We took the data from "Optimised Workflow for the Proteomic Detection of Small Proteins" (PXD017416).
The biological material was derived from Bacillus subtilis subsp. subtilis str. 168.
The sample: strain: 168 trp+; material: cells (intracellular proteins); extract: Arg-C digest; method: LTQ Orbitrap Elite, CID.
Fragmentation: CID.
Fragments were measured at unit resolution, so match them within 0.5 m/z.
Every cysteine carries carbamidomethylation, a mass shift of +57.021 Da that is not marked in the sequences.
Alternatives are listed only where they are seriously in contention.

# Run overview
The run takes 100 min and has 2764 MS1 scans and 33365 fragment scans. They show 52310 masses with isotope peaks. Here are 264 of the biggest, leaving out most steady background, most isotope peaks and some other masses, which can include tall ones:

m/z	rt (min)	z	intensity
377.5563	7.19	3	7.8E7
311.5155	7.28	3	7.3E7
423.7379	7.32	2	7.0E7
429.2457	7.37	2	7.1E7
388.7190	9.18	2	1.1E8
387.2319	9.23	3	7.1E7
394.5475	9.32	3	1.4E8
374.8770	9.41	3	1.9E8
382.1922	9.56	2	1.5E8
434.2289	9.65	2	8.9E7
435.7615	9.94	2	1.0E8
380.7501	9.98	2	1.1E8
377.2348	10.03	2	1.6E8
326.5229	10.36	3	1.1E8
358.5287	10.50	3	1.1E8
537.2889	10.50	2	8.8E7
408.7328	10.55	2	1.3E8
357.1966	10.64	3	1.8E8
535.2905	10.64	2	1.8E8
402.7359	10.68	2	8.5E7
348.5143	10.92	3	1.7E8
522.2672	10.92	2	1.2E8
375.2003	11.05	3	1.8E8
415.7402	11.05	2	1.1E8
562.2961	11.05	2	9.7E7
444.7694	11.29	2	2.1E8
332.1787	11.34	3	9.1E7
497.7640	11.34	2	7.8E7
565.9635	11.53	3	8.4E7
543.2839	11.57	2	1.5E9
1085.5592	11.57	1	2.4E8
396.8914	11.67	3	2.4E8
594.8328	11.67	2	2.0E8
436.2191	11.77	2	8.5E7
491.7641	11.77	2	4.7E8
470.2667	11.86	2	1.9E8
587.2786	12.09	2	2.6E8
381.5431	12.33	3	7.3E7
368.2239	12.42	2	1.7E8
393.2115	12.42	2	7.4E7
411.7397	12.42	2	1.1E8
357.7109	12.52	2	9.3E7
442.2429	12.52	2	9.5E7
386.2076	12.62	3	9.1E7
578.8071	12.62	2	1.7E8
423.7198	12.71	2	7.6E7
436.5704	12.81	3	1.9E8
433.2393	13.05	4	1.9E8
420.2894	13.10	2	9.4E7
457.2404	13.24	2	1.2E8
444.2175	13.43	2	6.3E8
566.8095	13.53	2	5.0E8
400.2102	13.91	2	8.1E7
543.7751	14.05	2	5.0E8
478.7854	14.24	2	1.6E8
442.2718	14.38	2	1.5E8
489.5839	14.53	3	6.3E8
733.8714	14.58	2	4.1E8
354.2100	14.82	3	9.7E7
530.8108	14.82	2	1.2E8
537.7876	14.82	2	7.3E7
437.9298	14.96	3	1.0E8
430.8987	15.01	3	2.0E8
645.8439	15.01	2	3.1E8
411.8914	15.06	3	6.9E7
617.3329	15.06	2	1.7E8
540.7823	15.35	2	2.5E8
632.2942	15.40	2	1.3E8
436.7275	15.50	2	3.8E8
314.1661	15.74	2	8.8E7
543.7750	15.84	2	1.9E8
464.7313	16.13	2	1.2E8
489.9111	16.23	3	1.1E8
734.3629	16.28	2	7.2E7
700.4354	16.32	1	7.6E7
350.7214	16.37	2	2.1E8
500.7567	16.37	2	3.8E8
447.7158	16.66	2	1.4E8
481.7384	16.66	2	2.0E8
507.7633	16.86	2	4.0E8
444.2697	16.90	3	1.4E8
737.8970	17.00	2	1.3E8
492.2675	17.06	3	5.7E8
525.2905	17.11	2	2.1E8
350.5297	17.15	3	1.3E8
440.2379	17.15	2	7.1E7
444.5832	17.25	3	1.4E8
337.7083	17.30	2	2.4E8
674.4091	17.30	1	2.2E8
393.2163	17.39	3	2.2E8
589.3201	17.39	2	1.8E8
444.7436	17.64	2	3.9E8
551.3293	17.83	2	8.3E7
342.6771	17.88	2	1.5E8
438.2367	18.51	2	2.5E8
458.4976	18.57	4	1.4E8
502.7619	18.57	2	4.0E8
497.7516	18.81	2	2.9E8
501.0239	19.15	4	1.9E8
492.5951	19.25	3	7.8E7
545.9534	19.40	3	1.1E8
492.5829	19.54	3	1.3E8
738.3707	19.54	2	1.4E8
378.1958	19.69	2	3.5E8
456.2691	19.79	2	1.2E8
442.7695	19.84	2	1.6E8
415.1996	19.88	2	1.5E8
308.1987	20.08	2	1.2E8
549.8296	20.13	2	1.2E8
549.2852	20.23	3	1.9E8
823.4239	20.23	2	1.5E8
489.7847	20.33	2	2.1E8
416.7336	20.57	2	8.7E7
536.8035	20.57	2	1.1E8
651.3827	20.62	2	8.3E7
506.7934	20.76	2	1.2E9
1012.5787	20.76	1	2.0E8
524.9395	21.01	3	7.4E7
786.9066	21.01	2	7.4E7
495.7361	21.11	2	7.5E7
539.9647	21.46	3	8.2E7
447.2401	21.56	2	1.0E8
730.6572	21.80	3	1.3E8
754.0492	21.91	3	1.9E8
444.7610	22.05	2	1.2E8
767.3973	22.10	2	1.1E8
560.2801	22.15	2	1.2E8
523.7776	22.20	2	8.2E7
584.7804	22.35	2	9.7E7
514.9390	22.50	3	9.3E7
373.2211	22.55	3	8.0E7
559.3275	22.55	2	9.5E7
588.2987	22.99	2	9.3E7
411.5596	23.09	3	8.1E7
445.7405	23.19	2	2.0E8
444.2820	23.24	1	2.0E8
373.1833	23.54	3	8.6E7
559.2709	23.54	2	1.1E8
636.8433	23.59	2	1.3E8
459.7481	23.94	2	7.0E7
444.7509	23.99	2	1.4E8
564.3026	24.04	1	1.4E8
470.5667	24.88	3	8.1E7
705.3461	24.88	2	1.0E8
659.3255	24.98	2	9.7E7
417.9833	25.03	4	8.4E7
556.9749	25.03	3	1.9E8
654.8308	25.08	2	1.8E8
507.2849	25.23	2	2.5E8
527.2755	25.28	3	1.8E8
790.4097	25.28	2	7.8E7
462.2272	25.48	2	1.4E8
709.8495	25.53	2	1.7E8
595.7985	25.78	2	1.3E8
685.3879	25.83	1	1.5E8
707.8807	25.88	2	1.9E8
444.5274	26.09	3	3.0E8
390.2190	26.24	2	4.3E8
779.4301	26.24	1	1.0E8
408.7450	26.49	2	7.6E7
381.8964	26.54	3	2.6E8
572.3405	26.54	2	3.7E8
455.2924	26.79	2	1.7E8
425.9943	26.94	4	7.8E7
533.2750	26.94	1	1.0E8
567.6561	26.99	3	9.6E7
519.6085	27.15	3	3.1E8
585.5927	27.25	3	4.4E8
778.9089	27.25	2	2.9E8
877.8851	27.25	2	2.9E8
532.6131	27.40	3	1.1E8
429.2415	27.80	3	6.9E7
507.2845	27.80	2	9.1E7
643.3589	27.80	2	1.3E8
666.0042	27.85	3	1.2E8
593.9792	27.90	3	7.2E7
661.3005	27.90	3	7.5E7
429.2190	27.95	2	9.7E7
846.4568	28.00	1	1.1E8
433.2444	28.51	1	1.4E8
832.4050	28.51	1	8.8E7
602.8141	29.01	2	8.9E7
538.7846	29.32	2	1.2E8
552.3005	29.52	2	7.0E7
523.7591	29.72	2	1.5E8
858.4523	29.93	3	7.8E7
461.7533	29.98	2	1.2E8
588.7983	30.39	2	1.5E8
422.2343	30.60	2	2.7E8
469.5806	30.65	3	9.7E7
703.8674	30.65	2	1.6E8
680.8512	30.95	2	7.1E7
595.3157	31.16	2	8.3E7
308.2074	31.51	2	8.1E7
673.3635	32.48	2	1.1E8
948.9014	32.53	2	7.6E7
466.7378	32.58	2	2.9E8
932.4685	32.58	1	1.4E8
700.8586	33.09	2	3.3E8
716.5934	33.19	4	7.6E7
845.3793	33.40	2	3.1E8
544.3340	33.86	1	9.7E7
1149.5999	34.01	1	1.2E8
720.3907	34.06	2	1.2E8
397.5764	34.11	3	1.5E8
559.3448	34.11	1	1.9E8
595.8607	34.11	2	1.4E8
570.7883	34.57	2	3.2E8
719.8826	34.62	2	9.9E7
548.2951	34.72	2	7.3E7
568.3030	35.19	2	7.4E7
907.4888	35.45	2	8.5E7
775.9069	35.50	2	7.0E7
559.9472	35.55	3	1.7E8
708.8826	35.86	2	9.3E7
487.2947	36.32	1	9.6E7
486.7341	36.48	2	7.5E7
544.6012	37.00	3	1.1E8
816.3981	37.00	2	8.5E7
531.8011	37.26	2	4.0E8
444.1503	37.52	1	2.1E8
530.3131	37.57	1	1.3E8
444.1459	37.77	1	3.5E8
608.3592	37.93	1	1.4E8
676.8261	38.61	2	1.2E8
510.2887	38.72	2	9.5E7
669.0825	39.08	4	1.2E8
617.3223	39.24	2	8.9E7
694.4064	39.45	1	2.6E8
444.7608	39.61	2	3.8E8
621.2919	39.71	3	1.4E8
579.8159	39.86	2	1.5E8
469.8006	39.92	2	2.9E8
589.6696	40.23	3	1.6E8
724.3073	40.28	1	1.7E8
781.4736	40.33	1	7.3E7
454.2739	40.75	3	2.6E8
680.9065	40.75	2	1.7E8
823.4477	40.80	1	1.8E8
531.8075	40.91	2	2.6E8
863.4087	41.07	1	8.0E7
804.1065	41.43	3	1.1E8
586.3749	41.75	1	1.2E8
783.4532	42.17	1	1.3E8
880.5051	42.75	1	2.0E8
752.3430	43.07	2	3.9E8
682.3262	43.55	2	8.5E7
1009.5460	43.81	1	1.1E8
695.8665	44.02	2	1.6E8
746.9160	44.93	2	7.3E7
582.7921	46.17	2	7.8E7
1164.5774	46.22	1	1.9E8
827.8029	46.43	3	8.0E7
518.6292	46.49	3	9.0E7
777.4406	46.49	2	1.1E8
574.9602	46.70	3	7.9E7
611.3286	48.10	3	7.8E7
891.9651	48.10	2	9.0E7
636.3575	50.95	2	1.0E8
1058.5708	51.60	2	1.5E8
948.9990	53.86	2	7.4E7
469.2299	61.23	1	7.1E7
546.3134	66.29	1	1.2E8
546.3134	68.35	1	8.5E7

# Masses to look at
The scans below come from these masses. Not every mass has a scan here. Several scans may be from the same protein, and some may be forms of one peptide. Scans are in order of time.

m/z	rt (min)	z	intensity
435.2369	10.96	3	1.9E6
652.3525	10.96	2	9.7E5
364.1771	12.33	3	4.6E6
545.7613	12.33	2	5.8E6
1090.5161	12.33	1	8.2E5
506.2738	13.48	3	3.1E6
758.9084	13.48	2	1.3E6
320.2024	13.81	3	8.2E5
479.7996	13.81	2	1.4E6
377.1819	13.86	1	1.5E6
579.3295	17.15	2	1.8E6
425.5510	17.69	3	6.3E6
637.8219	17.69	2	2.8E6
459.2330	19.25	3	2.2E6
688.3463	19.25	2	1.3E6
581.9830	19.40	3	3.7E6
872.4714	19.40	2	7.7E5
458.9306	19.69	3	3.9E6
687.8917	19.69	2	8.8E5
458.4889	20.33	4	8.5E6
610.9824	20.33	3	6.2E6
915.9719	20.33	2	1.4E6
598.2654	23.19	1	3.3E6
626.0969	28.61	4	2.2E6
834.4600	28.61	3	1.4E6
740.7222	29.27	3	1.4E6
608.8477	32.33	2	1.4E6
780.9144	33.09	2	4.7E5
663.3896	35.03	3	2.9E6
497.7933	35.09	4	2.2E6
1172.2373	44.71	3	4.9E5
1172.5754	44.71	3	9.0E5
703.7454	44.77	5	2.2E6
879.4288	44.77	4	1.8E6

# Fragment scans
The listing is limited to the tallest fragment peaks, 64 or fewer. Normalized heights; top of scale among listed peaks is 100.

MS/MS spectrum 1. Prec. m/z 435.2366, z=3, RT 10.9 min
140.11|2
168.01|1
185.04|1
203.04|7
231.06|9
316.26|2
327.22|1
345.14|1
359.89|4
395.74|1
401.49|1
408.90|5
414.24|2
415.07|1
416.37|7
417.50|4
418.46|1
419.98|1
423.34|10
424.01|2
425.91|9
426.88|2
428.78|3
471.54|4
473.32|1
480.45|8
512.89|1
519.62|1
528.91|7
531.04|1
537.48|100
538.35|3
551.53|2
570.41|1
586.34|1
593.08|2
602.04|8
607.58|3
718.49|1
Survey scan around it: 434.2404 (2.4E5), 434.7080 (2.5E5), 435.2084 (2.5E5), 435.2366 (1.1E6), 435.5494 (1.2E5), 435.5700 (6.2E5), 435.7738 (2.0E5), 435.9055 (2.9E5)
Annotated peaks: 203.04 is a2 | 231.06 is b2 | 316.26 is y6++ | 359.89 is y7++ | 537.48 is y10++ | 602.04 is y11++
Shortlist:
  TENQISSAKAVR - 99%

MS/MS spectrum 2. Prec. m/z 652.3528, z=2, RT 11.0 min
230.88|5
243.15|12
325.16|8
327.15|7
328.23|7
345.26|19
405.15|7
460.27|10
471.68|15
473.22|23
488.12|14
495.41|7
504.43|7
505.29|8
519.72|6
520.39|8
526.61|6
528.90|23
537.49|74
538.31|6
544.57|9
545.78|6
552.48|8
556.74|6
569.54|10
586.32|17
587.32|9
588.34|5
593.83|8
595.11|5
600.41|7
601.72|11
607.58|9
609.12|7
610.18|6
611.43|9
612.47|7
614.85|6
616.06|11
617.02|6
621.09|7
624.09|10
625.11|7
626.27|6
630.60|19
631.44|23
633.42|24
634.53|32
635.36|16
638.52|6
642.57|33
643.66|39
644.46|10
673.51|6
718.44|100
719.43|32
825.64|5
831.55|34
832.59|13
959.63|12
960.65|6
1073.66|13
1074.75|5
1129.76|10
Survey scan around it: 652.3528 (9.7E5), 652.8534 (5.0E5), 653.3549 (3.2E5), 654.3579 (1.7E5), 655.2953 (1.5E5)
Annotated peaks: 327.15 is b3-H2O | 345.26 is y3 or b3 | 473.22 is b4 | 537.49 is y10++ | 544.57 is y5 | 586.32 is b5 | 631.44 is y6 | 643.66 is prec-H2O++ | 718.44 is y7 | 719.43 is y7 isotope | 831.55 is y8 | 832.59 is y8 isotope | 959.63 is y9 | 960.65 is y9 isotope | 1073.66 is y10 | 1074.75 is y10 isotope | 1129.76 is b11
Shortlist:
  TENQISSAKAVR - 99%

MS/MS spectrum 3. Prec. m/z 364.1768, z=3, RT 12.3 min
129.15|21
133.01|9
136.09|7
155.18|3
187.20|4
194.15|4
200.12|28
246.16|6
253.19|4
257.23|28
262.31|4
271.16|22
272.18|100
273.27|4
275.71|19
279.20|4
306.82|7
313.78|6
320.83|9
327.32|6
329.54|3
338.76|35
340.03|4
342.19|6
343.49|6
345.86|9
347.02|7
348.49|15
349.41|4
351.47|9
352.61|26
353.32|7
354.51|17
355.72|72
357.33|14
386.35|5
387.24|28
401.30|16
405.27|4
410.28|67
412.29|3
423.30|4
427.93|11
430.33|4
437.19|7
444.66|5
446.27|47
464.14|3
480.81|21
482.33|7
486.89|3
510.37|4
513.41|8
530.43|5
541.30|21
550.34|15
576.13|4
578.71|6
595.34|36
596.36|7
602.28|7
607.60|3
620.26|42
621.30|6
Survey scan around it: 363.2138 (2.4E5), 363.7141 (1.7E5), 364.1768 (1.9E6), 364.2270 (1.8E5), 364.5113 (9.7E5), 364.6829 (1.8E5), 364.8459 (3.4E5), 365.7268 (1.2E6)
Annotated peaks: 136.09 is imm. Y | 200.12 is b2 | 271.16 is b5++ | 272.18 is y2 | 275.71 is y4++ | 279.20 is b3-H2O | 352.61 is b6++ | 387.24 is y3 | 401.30 is b7-H2O++ | 410.28 is b7++ | 412.29 is b4 | 446.27 is y7++ | 510.37 is y8++ | 541.30 is b5 | 550.34 is y4
Shortlist:
  AKPDEYDPR - 99%

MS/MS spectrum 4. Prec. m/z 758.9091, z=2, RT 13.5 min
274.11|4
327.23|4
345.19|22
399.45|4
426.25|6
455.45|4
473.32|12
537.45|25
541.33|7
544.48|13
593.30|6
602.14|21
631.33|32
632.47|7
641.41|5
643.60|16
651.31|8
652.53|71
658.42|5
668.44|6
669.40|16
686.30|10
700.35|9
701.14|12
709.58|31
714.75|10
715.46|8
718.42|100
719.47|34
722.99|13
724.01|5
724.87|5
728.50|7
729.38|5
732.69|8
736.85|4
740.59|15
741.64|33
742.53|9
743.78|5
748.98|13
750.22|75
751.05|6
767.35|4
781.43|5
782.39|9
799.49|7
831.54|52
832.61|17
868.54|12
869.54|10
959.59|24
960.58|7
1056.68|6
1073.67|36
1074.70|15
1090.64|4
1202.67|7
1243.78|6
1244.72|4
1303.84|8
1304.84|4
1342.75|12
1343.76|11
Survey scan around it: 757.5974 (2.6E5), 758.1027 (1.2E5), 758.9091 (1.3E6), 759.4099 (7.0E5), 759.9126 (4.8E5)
Relative to scan 2, the neutral mass is about 213.11 Da heavier. Shared peaks include scan 2's y5, y6, y7, y8, y9, y10 and y10++. Shifted by that mass: scan 2's b4 to 686.30 (b6 here), b5 to 799.49 (b7 here), b11 to 1342.75 (b13 here).
Annotated peaks: 274.11 is y2 | 327.23 is y3-H2O | 345.19 is y3 | 426.25 is b4-H2O | 473.32 is y4 | 537.45 is y10++ | 541.33 is b5-NH3 | 544.48 is y5 | 602.14 is y11++ | 631.33 is y6 | 632.47 is y6 isotope | 643.60 is y12-H2O++ | 652.53 is y12++ | 658.42 is a6 | 668.44 is b6-H2O | 669.40 is b6-NH3 | 686.30 is b6 | 700.35 is y13-H2O++ or y7-H2O | 709.58 is y13++ | 718.42 is y7 | 719.47 is y7 isotope | 750.22 is prec-H2O++ | 781.43 is b7-H2O | 782.39 is b7-NH3 | 799.49 is b7 | 831.54 is y8 | 832.61 is y8 isotope | 868.54 is b8-H2O | 959.59 is y9 | 960.58 is y9 isotope | 1056.68 is y10-NH3 | 1073.67 is y10 | 1074.70 is y10 isotope | 1202.67 is y11 | 1243.78 is b12 | 1244.72 is b12 isotope | 1303.84 is y12 | 1304.84 is y12 isotope | 1342.75 is b13 | 1343.76 is b13 isotope
Shortlist:
  VNTENQISSAKAVR - 99%

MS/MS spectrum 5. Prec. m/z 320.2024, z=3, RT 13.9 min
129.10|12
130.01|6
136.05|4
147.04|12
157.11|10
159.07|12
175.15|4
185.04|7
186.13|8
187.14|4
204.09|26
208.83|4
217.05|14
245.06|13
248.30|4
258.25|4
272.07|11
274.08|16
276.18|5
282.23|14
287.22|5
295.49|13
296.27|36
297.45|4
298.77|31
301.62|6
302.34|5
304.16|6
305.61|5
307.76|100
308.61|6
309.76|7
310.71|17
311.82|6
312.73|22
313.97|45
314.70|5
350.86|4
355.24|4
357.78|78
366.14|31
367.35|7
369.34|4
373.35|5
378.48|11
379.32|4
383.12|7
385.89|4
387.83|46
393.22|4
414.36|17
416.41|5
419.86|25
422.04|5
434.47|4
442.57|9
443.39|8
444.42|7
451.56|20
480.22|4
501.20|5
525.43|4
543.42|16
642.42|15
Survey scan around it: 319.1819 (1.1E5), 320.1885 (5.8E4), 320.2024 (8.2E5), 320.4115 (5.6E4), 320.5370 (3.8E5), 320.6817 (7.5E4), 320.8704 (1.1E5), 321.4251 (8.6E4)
Annotated peaks: 129.10 is y1-H2O | 147.04 is y1 | 157.11 is a2 or b3++ | 159.07 is y3++ | 185.04 is b2 | 204.09 is y2 | 272.07 is b5++ | 312.73 is b6-H2O++ | 378.48 is b7++ | 387.83 is y7++ | 543.42 is b5 | 642.42 is b6
Shortlist:
  AIKETVIGK - 99%

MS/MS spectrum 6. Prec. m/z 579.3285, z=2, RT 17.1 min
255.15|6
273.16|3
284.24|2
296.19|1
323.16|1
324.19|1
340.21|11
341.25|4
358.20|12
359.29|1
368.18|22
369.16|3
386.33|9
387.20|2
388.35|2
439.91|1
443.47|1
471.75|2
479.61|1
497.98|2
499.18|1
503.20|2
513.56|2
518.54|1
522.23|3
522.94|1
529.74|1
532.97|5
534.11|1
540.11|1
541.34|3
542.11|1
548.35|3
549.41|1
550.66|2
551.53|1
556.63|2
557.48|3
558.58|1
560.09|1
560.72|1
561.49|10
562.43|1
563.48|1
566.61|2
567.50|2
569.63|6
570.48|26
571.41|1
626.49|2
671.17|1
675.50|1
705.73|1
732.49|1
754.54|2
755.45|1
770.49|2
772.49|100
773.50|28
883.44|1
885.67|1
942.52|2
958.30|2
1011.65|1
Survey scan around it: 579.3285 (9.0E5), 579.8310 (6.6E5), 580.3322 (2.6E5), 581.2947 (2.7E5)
Annotated peaks: 255.15 is b4-H2O | 273.16 is b4 | 358.20 is a5 | 368.18 is b5-H2O | 369.16 is b5-H2O isotope | 386.33 is b5 | 387.20 is b5 isotope | 388.35 is y3 | 522.23 is y10++ | 557.48 is y5-NH3 | 558.58 is y5-NH3 isotope | 570.48 is prec-H2O++ | 772.49 is y7 | 773.50 is y7 isotope
Shortlist:
  GGTGIPTADIKK - 99%

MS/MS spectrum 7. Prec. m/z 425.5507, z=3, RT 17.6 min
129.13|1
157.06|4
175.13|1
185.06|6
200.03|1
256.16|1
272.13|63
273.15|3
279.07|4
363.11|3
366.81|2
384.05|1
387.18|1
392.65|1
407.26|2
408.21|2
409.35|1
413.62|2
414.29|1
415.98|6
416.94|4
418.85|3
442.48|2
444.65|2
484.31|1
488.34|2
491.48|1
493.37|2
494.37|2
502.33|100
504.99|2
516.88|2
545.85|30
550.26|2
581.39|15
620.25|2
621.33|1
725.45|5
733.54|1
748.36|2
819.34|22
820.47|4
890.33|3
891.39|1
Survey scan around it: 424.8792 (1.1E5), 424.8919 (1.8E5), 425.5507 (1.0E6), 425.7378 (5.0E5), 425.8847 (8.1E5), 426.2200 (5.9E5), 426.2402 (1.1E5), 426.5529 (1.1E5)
Relative to scan 3, this peptide measures about 184.12 Da heavier. Shared peaks include that scan's y2 and y4. Moved by the same mass, divided by the ion's charge: that scan's b5 to 725.45 (b7 here), b5++ to 363.11 (b7++ here), b7++ to 502.33 (b9++ here).
Annotated peaks: 185.06 is b2 | 272.13 is y2 | 363.11 is b7++ | 493.37 is b9-H2O++ | 502.33 is b9++ | 545.85 is y9++ | 550.26 is y4 | 581.39 is y10++ | 725.45 is b7
Shortlist:
  LAAKPDEYDPR - 99%

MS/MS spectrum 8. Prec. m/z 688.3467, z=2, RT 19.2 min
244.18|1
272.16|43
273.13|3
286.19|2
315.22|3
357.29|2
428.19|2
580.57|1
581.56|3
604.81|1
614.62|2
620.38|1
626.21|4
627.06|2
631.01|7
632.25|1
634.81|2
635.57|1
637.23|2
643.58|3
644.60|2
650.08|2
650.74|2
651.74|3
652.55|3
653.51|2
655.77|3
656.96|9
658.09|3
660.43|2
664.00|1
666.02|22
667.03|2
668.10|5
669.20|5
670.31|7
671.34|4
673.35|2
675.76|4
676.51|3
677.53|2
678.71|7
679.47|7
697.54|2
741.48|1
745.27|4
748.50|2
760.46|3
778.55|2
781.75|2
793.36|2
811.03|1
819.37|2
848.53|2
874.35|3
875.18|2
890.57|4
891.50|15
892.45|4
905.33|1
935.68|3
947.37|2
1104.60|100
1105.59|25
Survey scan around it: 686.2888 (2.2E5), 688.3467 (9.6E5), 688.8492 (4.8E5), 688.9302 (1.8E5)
Annotated peaks: 272.16 is y2 | 357.29 is b4 | 581.56 is y10++ | 874.35 is y7-NH3 | 891.50 is y7 | 892.45 is y7 isotope | 1104.60 is b10 | 1105.59 is b10 isotope
Shortlist:
  TLAAKPDEYDPR - 95%

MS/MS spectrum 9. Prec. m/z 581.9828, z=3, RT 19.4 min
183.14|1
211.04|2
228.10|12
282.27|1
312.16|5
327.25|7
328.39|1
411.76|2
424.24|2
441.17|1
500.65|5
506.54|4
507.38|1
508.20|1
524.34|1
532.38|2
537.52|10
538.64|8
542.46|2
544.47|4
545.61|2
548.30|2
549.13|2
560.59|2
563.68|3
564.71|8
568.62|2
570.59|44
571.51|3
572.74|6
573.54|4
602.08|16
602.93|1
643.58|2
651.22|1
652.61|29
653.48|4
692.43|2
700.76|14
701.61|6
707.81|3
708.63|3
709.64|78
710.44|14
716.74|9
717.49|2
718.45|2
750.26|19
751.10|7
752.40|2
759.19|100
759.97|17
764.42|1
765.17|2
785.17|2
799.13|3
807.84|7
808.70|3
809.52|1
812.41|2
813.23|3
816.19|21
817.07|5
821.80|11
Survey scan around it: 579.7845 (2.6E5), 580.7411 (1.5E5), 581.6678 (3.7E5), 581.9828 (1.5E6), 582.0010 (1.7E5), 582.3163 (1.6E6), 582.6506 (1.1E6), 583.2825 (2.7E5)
Compared with scan 4, this peptide measures about 227.12 Da heavier. Recurring here: that scan's y5, y7, y10++, y11++, y12++ and y13++.
Annotated peaks: 228.10 is b2 | 537.52 is y10++ | 542.46 is b5 | 544.47 is y5 | 545.61 is y5 isotope | 602.08 is y11++ | 652.61 is y12++ | 700.76 is b13++ or y13-H2O++ | 709.64 is y13++ | 718.45 is y7 | 750.26 is y14-H2O++ or y14-NH3++ | 759.19 is y14++ | 816.19 is y15++
Shortlist:
  INVNTENQISSAKAVR - 99%

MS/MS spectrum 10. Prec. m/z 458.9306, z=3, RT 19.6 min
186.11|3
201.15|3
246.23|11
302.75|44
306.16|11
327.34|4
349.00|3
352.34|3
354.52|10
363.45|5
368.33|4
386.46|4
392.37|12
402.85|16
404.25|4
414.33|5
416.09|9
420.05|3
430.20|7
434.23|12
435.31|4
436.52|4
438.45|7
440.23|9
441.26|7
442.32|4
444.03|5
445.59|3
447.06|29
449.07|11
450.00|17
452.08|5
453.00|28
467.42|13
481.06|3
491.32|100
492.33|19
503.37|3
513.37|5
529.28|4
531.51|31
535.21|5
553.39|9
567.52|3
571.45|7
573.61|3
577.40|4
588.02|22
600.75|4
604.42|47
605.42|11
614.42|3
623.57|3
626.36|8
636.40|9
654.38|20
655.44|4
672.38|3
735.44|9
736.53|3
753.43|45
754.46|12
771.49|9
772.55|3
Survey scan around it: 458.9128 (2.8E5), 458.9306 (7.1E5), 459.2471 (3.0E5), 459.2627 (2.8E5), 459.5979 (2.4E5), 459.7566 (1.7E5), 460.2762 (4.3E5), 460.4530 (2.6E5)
Annotated peaks: 201.15 is b2 | 246.23 is y4++ | 302.75 is y5++ | 306.16 is y2 | 352.34 is y6++ | 392.37 is y10+++ | 402.85 is y7++ | 434.23 is y3 | 435.31 is y3 isotope | 453.00 is prec-H2O+++ | 467.42 is y8++ | 491.32 is y4 | 492.33 is y4 isotope | 531.51 is y9++ | 553.39 is b5-H2O | 571.45 is b5 | 588.02 is y10++ | 604.42 is y5 | 605.42 is y5 isotope | 623.57 is y11++ | 654.38 is b6-H2O | 655.44 is b6-H2O isotope | 672.38 is b6 | 753.43 is b7-H2O | 754.46 is b7-H2O isotope | 771.49 is b7 | 772.55 is b7 isotope
Shortlist:
  EAIKETVIGKMR - 99%

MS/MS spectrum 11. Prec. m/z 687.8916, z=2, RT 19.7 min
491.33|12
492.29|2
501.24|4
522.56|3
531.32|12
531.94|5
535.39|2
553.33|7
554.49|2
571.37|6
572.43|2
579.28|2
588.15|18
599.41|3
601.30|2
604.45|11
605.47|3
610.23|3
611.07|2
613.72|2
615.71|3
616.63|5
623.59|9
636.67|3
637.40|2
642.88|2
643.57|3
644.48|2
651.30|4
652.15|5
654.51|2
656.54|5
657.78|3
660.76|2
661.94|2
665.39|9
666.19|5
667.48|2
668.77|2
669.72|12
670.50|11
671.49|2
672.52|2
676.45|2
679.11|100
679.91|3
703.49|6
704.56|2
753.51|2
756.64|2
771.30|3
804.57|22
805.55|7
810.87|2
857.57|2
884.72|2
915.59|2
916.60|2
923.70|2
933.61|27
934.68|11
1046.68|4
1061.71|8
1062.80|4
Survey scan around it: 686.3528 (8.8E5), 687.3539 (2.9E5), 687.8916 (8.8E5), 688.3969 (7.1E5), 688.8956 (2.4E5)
The same neutral mass as scan 10, at another charge and at about the same time. The peaks in common include scan 10's b5, y4, y5, y9++, y10++ and y11++.
Annotated peaks: 491.33 is y4 | 492.29 is y4 isotope | 531.32 is y9++ | 553.33 is b5-H2O | 571.37 is b5 | 572.43 is b5 isotope | 588.15 is y10++ | 604.45 is y5 | 605.47 is y5 isotope | 623.59 is y11++ | 654.51 is b6-H2O | 679.11 is prec-H2O++ | 703.49 is y6 | 704.56 is y6 isotope | 753.51 is b7-H2O | 804.57 is y7 | 805.55 is y7 isotope | 915.59 is y8-H2O | 933.61 is y8 | 934.68 is y8 isotope | 1061.71 is y9 | 1062.80 is y9 isotope
Shortlist:
  EAIKETVIGKMR - 99%

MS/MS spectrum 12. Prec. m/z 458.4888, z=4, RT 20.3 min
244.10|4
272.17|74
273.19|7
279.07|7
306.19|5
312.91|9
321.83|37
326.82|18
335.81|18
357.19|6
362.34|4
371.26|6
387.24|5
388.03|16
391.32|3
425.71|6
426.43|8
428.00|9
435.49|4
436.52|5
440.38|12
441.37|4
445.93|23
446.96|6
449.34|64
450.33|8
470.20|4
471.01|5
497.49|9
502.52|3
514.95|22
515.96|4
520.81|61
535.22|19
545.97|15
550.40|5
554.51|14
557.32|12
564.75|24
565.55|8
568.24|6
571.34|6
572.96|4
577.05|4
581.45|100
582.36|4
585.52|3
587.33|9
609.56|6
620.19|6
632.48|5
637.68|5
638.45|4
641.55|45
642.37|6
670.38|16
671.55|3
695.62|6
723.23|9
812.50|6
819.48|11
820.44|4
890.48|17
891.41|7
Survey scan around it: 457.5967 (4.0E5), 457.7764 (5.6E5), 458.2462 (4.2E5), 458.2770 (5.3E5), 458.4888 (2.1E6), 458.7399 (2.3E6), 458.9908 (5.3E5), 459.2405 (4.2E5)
Against scan 8, this peptide measures about 455.25 Da heavier. Shared peaks include scan 8's y2 and y10++. Shifted by that mass: scan 8's b4 to 812.50 (b8 here).
Annotated peaks: 272.17 is y2 | 335.81 is b6++ | 387.24 is y3 | 388.03 is y10+++ | 428.00 is b12+++ | 520.81 is b14+++ | 545.97 is y9++ | 550.40 is y4 | 554.51 is y14+++ | 557.32 is b5 | 581.45 is y10++ | 587.33 is y15+++ | 641.55 is b12++ | 670.38 is b6 | 671.55 is b6 isotope | 723.23 is b13++ or b7-H2O | 812.50 is b8
Shortlist:
  AVRETLAAKPDEYDPR - 99%

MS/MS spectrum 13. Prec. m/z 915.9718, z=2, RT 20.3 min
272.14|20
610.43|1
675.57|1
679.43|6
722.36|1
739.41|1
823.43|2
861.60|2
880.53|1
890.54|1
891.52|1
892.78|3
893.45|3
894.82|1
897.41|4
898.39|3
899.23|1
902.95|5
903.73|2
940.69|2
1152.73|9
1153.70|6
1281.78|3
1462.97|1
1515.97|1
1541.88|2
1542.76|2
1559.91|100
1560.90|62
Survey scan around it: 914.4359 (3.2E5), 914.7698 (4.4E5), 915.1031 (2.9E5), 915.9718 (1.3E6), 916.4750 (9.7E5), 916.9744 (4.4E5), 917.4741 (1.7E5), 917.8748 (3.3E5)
Compared with scan 8, this peptide measures about 455.25 Da heavier. Recurring here: scan 8's y2 and y7. Shifted by that mass: that scan's b10 to 1559.91 (b14 here).
Annotated peaks: 272.14 is y2 | 679.43 is y5 | 891.52 is y7 | 940.69 is b9 | 1152.73 is b11 | 1153.70 is b11 isotope | 1281.78 is b12 | 1541.88 is b14-H2O | 1559.91 is b14 | 1560.90 is b14 isotope
Shortlist:
  AVRETLAAKPDEYDPR - 90%

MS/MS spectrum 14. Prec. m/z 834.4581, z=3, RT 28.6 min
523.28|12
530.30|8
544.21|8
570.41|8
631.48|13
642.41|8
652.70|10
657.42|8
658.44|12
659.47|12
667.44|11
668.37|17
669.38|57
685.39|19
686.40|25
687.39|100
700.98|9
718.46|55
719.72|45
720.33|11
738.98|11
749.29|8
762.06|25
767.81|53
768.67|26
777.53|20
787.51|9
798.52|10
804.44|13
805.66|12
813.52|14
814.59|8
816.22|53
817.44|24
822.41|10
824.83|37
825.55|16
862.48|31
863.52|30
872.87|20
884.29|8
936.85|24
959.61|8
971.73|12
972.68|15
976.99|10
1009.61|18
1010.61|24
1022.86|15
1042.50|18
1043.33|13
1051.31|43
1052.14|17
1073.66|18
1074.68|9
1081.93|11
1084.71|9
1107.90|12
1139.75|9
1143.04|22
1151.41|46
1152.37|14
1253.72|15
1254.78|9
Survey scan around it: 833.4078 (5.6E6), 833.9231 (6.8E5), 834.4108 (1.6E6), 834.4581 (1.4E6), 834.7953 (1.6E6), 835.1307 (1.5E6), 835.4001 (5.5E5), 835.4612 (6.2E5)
Against scan 9, the neutral mass is about 757.43 Da heavier. Recurring here: that scan's y5, y7, y12++ and y15++.
Annotated peaks: 544.21 is y5 | 631.48 is y6 | 652.70 is y12++ | 718.46 is y7 | 719.72 is b21+++ | 767.81 is y22+++ | 813.52 is y8-H2O | 814.59 is y8-H2O isotope | 816.22 is y15++ | 872.87 is y16++ | 884.29 is b17-NH3++ | 936.85 is y17++ | 959.61 is y9 | 1022.86 is y19++ | 1051.31 is y20++ | 1073.66 is y10 | 1074.68 is y10 isotope | 1084.71 is b11 | 1107.90 is y21++ | 1151.41 is y22++
Shortlist:
  SISLGTAKINVNTENQISSAKAVR - 99%

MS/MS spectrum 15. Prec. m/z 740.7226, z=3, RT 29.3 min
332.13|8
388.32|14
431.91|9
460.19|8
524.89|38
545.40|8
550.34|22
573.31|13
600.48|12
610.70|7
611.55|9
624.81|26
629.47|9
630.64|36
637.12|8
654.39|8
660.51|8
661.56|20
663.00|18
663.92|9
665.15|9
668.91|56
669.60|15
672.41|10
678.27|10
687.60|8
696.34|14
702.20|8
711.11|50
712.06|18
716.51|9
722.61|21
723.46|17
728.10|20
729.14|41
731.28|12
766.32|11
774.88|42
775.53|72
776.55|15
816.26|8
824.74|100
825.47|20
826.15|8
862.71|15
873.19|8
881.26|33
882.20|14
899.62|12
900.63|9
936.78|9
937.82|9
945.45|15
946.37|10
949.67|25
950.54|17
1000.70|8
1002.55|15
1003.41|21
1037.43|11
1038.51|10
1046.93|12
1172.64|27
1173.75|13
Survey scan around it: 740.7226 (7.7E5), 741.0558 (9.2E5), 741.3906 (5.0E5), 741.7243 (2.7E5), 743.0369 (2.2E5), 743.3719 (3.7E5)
Annotated peaks: nothing assigned
Shortlist: unassigned

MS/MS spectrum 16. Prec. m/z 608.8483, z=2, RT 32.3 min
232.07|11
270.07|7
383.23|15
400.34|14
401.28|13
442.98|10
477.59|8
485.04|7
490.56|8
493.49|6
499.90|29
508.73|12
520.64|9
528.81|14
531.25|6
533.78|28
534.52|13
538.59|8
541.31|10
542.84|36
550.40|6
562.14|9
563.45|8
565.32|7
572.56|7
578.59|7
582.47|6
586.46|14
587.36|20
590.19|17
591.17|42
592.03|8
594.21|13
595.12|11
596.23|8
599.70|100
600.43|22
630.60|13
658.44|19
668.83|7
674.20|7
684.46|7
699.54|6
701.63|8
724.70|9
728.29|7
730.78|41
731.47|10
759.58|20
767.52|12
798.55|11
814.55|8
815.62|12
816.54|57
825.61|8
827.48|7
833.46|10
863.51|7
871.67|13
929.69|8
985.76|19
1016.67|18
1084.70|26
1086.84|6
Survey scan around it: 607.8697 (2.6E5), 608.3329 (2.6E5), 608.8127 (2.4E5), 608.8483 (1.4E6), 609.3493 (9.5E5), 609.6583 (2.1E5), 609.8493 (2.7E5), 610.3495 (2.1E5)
Annotated peaks: 232.07 is y2 | 270.07 is b3-H2O | 383.23 is b4-H2O | 541.31 is b6-H2O | 542.84 is b11++ | 565.32 is y11++ | 587.36 is y5 | 599.70 is prec-H2O++ | 630.60 is b7 | 658.44 is y6 | 759.58 is y7 | 798.55 is y8-H2O | 816.54 is y8 | 871.67 is b9 | 929.69 is y9 | 985.76 is b10 | 1016.67 is y10 | 1084.70 is b11
Shortlist:
  SISLGTAKINVN - 99%

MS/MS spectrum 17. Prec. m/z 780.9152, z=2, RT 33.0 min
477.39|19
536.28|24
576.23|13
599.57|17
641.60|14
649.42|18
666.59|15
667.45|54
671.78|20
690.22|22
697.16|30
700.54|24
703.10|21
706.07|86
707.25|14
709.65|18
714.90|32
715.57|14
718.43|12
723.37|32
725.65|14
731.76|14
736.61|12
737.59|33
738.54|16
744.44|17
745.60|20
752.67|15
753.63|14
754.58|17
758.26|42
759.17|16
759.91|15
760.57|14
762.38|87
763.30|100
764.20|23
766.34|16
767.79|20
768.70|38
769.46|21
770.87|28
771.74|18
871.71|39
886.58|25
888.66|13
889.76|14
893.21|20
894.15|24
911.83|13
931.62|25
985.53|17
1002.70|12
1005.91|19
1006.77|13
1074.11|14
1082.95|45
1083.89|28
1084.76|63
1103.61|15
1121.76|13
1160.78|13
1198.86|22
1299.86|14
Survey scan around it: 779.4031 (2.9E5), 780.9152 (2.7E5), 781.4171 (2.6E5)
Against scan 16, the neutral mass is about 344.13 Da heavier. Recurring here: that scan's b9 and b11. Shifted by that mass, divided by the ion's charge: scan 16's b11++ to 714.90 (b14++ here), y2 to 576.23 (y5 here), y5 to 931.62 (y8 here), y6 to 1002.70 (y9 here), y7 to 1103.61 (y10 here).
Annotated peaks: 477.39 is y4 | 576.23 is y5 | 690.22 is y6 | 714.90 is b14++ | 737.59 is y14++ | 871.71 is b9 | 931.62 is y8 | 985.53 is b10 or y9-NH3 | 1002.70 is y9 | 1084.76 is b11 | 1103.61 is y10 | 1160.78 is y11 | 1198.86 is b12 | 1299.86 is b13
Shortlist:
  SISLGTAKINVNTEN - 99%

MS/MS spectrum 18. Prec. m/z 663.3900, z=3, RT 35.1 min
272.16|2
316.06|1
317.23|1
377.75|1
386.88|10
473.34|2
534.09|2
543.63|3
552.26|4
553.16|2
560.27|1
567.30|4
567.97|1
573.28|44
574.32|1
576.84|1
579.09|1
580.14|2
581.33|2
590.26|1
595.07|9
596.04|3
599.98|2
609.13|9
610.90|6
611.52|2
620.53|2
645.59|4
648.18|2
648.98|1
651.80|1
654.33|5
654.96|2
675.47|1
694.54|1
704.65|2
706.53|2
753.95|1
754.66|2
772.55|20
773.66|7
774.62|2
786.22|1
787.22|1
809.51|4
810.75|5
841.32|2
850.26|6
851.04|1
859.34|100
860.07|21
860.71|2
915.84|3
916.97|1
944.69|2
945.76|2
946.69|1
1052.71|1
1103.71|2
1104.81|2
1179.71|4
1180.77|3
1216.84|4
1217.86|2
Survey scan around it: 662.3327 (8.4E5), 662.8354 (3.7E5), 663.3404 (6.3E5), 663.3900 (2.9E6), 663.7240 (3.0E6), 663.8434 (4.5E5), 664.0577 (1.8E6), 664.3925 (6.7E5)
Compared with scan 6, this peptide measures about 830.51 Da heavier. The peaks in common include that scan's y7. Shifted by that mass: scan 6's b4 to 1103.71 (b12 here), b5 to 1216.84 (b13 here).
Annotated peaks: 272.16 is b3 | 386.88 is y12+++ or y7++ | 543.63 is b12-H2O++ | 552.26 is b12++ | 573.28 is y17+++ | 581.33 is b6 | 609.13 is b13++ | 610.90 is y18+++ | 648.18 is y13++ | 704.65 is y14++ | 772.55 is y7 | 773.66 is y7 isotope | 810.75 is y16++ | 850.26 is y17-H2O++ | 859.34 is y17++ | 860.71 is a9 | 915.84 is y18++ | 945.76 is b10 | 946.69 is b10 isotope | 1103.71 is b12 | 1216.84 is b13 | 1217.86 is b13 isotope
Shortlist:
  TGLPLVLHGGTGIPTADIKK - 99%

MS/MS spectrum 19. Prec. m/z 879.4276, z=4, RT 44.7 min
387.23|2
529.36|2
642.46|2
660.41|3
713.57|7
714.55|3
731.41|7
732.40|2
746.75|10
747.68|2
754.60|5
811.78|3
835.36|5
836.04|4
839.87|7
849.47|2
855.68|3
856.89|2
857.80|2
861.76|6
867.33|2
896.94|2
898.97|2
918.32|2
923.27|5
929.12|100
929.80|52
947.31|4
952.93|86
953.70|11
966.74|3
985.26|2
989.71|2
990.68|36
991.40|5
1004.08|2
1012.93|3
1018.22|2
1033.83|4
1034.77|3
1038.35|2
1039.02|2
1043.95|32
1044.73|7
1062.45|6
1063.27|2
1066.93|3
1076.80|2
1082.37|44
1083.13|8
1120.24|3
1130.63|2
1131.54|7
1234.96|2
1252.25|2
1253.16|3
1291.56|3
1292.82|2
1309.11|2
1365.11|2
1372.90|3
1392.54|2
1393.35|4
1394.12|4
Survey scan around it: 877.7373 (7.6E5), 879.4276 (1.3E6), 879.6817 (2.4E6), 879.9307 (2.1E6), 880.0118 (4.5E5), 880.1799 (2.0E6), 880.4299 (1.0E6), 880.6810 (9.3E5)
Annotated peaks: 387.23 is b4 | 660.41 is b6 | 731.41 is b7 | 732.40 is b7 isotope | 746.75 is y13++ | 835.36 is y7 | 855.68 is b17++ | 929.12 is y26+++ | 952.93 is y27+++ | 985.26 is y17++ | 990.68 is y28+++ | 1043.95 is y29+++ | 1130.63 is y20++
Shortlist:
  TGIDCLAPALGSVHGPYKGEPNLGFKEMEEIGK - 99%

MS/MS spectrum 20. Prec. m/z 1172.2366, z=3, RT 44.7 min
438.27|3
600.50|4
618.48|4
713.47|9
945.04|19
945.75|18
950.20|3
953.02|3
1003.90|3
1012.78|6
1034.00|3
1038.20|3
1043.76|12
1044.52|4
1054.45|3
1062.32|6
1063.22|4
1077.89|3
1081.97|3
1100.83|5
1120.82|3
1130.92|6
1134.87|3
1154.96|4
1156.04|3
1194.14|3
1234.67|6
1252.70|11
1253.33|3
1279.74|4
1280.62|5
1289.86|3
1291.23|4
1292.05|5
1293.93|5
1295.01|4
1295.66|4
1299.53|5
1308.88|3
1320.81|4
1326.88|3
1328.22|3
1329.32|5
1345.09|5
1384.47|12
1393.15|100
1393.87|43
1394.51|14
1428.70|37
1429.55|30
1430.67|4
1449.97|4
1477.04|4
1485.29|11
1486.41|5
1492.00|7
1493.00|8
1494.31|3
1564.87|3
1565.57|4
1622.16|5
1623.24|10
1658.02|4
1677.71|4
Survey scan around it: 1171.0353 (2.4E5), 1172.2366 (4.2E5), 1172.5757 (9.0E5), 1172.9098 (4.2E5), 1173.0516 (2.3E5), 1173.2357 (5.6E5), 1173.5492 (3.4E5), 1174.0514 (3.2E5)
Annotated peaks: 713.47 is b7-H2O | 945.75 is y8-H2O | 1034.00 is y18++ | 1043.76 is y29+++ | 1062.32 is y19++ | 1130.92 is y20++ | 1308.88 is y24++ | 1393.15 is y26++ | 1428.70 is y27++ | 1449.97 is b15 | 1492.00 is y13 | 1493.00 is y13 isotope
Shortlist:
  TGIDCLAPALGSVHGPYKGEPNLGFKEMEEIGK - 90%

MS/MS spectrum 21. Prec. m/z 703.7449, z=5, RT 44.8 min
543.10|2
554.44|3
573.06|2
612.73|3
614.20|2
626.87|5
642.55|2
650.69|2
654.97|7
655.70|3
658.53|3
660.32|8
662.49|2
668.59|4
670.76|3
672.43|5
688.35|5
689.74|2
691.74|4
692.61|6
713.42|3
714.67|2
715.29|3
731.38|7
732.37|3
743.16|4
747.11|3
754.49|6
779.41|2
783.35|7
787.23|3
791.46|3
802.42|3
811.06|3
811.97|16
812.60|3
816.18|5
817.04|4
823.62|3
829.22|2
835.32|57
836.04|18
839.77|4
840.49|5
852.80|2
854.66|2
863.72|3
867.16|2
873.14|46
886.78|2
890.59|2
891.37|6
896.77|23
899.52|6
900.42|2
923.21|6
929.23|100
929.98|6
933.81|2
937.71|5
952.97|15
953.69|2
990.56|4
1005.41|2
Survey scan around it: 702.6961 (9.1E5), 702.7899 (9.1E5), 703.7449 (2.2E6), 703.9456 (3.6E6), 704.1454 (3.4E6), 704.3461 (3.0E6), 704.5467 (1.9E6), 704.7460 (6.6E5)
Same neutral mass as scan 19, at another charge and at about the same time. The peaks in common include that scan's b6, b7, y7, y26+++ and y27+++.
Annotated peaks: 660.32 is b6 | 731.38 is b7 | 732.37 is b7 isotope | 835.32 is y7 | 873.14 is y24+++ | 896.77 is y25+++ | 899.52 is b9 | 900.42 is b9 isotope | 929.23 is y26+++ | 952.97 is y27+++
Shortlist:
  TGIDCLAPALGSVHGPYKGEPNLGFKEMEEIGK - 90%

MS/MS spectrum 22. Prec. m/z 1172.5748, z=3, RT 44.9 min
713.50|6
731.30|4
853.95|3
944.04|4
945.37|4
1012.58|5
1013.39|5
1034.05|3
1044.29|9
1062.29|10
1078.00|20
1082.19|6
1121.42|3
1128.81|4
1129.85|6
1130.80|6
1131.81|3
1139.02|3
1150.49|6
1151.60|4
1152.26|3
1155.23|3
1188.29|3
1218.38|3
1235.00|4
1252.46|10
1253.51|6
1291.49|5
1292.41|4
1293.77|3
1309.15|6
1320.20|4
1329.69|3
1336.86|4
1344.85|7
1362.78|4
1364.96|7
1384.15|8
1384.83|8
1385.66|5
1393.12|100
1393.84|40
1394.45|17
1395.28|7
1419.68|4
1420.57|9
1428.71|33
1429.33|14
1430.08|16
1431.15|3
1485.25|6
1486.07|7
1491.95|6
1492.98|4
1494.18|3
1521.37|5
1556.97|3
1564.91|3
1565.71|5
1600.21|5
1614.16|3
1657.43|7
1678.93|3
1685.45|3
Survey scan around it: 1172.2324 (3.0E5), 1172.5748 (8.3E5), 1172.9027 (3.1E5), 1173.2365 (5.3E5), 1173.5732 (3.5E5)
Annotated peaks: 731.30 is b7 | 1034.05 is y18++ | 1044.29 is y29+++ | 1062.29 is y19++ | 1252.46 is y23++ | 1309.15 is y24++ | 1344.85 is y25++ | 1384.15 is y26-H2O++ | 1393.12 is y26++ | 1428.71 is y27++ | 1485.25 is y28++ | 1600.21 is b30++ | 1678.93 is y15 | 1685.45 is b32++
Shortlist:
  TGIDCLAPALGSVHGPYKGEPN[Deamidated]LGFKEMEEIGK - 45%
  something unlisted - 55%

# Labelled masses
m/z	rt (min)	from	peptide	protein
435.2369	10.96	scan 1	TENQISSAKAVR	fbaA
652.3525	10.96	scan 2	TENQISSAKAVR	fbaA
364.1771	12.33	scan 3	AKPDEYDPR	fbaA
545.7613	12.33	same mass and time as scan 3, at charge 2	AKPDEYDPR	fbaA
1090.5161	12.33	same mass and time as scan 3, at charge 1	AKPDEYDPR	fbaA
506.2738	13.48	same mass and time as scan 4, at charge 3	VNTENQISSAKAVR	fbaA
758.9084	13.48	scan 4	VNTENQISSAKAVR	fbaA
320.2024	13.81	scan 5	AIKETVIGK	fbaA
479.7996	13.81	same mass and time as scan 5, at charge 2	AIKETVIGK	fbaA
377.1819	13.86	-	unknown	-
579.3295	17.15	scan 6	GGTGIPTADIKK	fbaA
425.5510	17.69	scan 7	LAAKPDEYDPR	fbaA
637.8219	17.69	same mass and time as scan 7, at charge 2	LAAKPDEYDPR	fbaA
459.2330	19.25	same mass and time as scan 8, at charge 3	TLAAKPDEYDPR	fbaA
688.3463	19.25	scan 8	TLAAKPDEYDPR	fbaA
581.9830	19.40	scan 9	INVNTENQISSAKAVR	fbaA
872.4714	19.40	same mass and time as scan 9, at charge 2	INVNTENQISSAKAVR	fbaA
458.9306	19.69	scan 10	EAIKETVIGKMR	fbaA
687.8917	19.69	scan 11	EAIKETVIGKMR	fbaA
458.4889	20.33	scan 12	AVRETLAAKPDEYDPR	fbaA
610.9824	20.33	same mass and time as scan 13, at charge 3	AVRETLAAKPDEYDPR	fbaA
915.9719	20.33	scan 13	AVRETLAAKPDEYDPR	fbaA
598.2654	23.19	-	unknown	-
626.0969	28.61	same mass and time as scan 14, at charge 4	SISLGTAKINVNTENQISSAKAVR	fbaA
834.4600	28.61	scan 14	SISLGTAKINVNTENQISSAKAVR	fbaA
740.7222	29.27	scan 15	unknown	-
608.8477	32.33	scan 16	SISLGTAKINVN	fbaA
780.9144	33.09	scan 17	SISLGTAKINVNTEN	fbaA
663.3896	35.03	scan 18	TGLPLVLHGGTGIPTADIKK	fbaA
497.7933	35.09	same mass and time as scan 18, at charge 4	TGLPLVLHGGTGIPTADIKK	fbaA
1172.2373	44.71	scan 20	TGIDCLAPALGSVHGPYKGEPNLGFKEMEEIGK	fbaA
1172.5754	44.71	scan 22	TGIDCLAPALGSVHGPYKGEPN[Deamidated]LGFKEMEEIGK (only a guess)	fbaA, if the peptide is right
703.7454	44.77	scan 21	TGIDCLAPALGSVHGPYKGEPNLGFKEMEEIGK	fbaA
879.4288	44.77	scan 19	TGIDCLAPALGSVHGPYKGEPNLGFKEMEEIGK	fbaA

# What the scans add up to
- Scans 1, 2, 3, 4, 5, 6, 7, 8, 9, 10, 11, 12, 13, 14, 16, 17, 18, 19, 20 and 21: 15 peptides of Probable fructose-bisphosphate aldolase (fbaA, P13243). These scans cover residues 168-200, 202-258 and 266-277 of its 285 residues. Scan 22 may belong here too.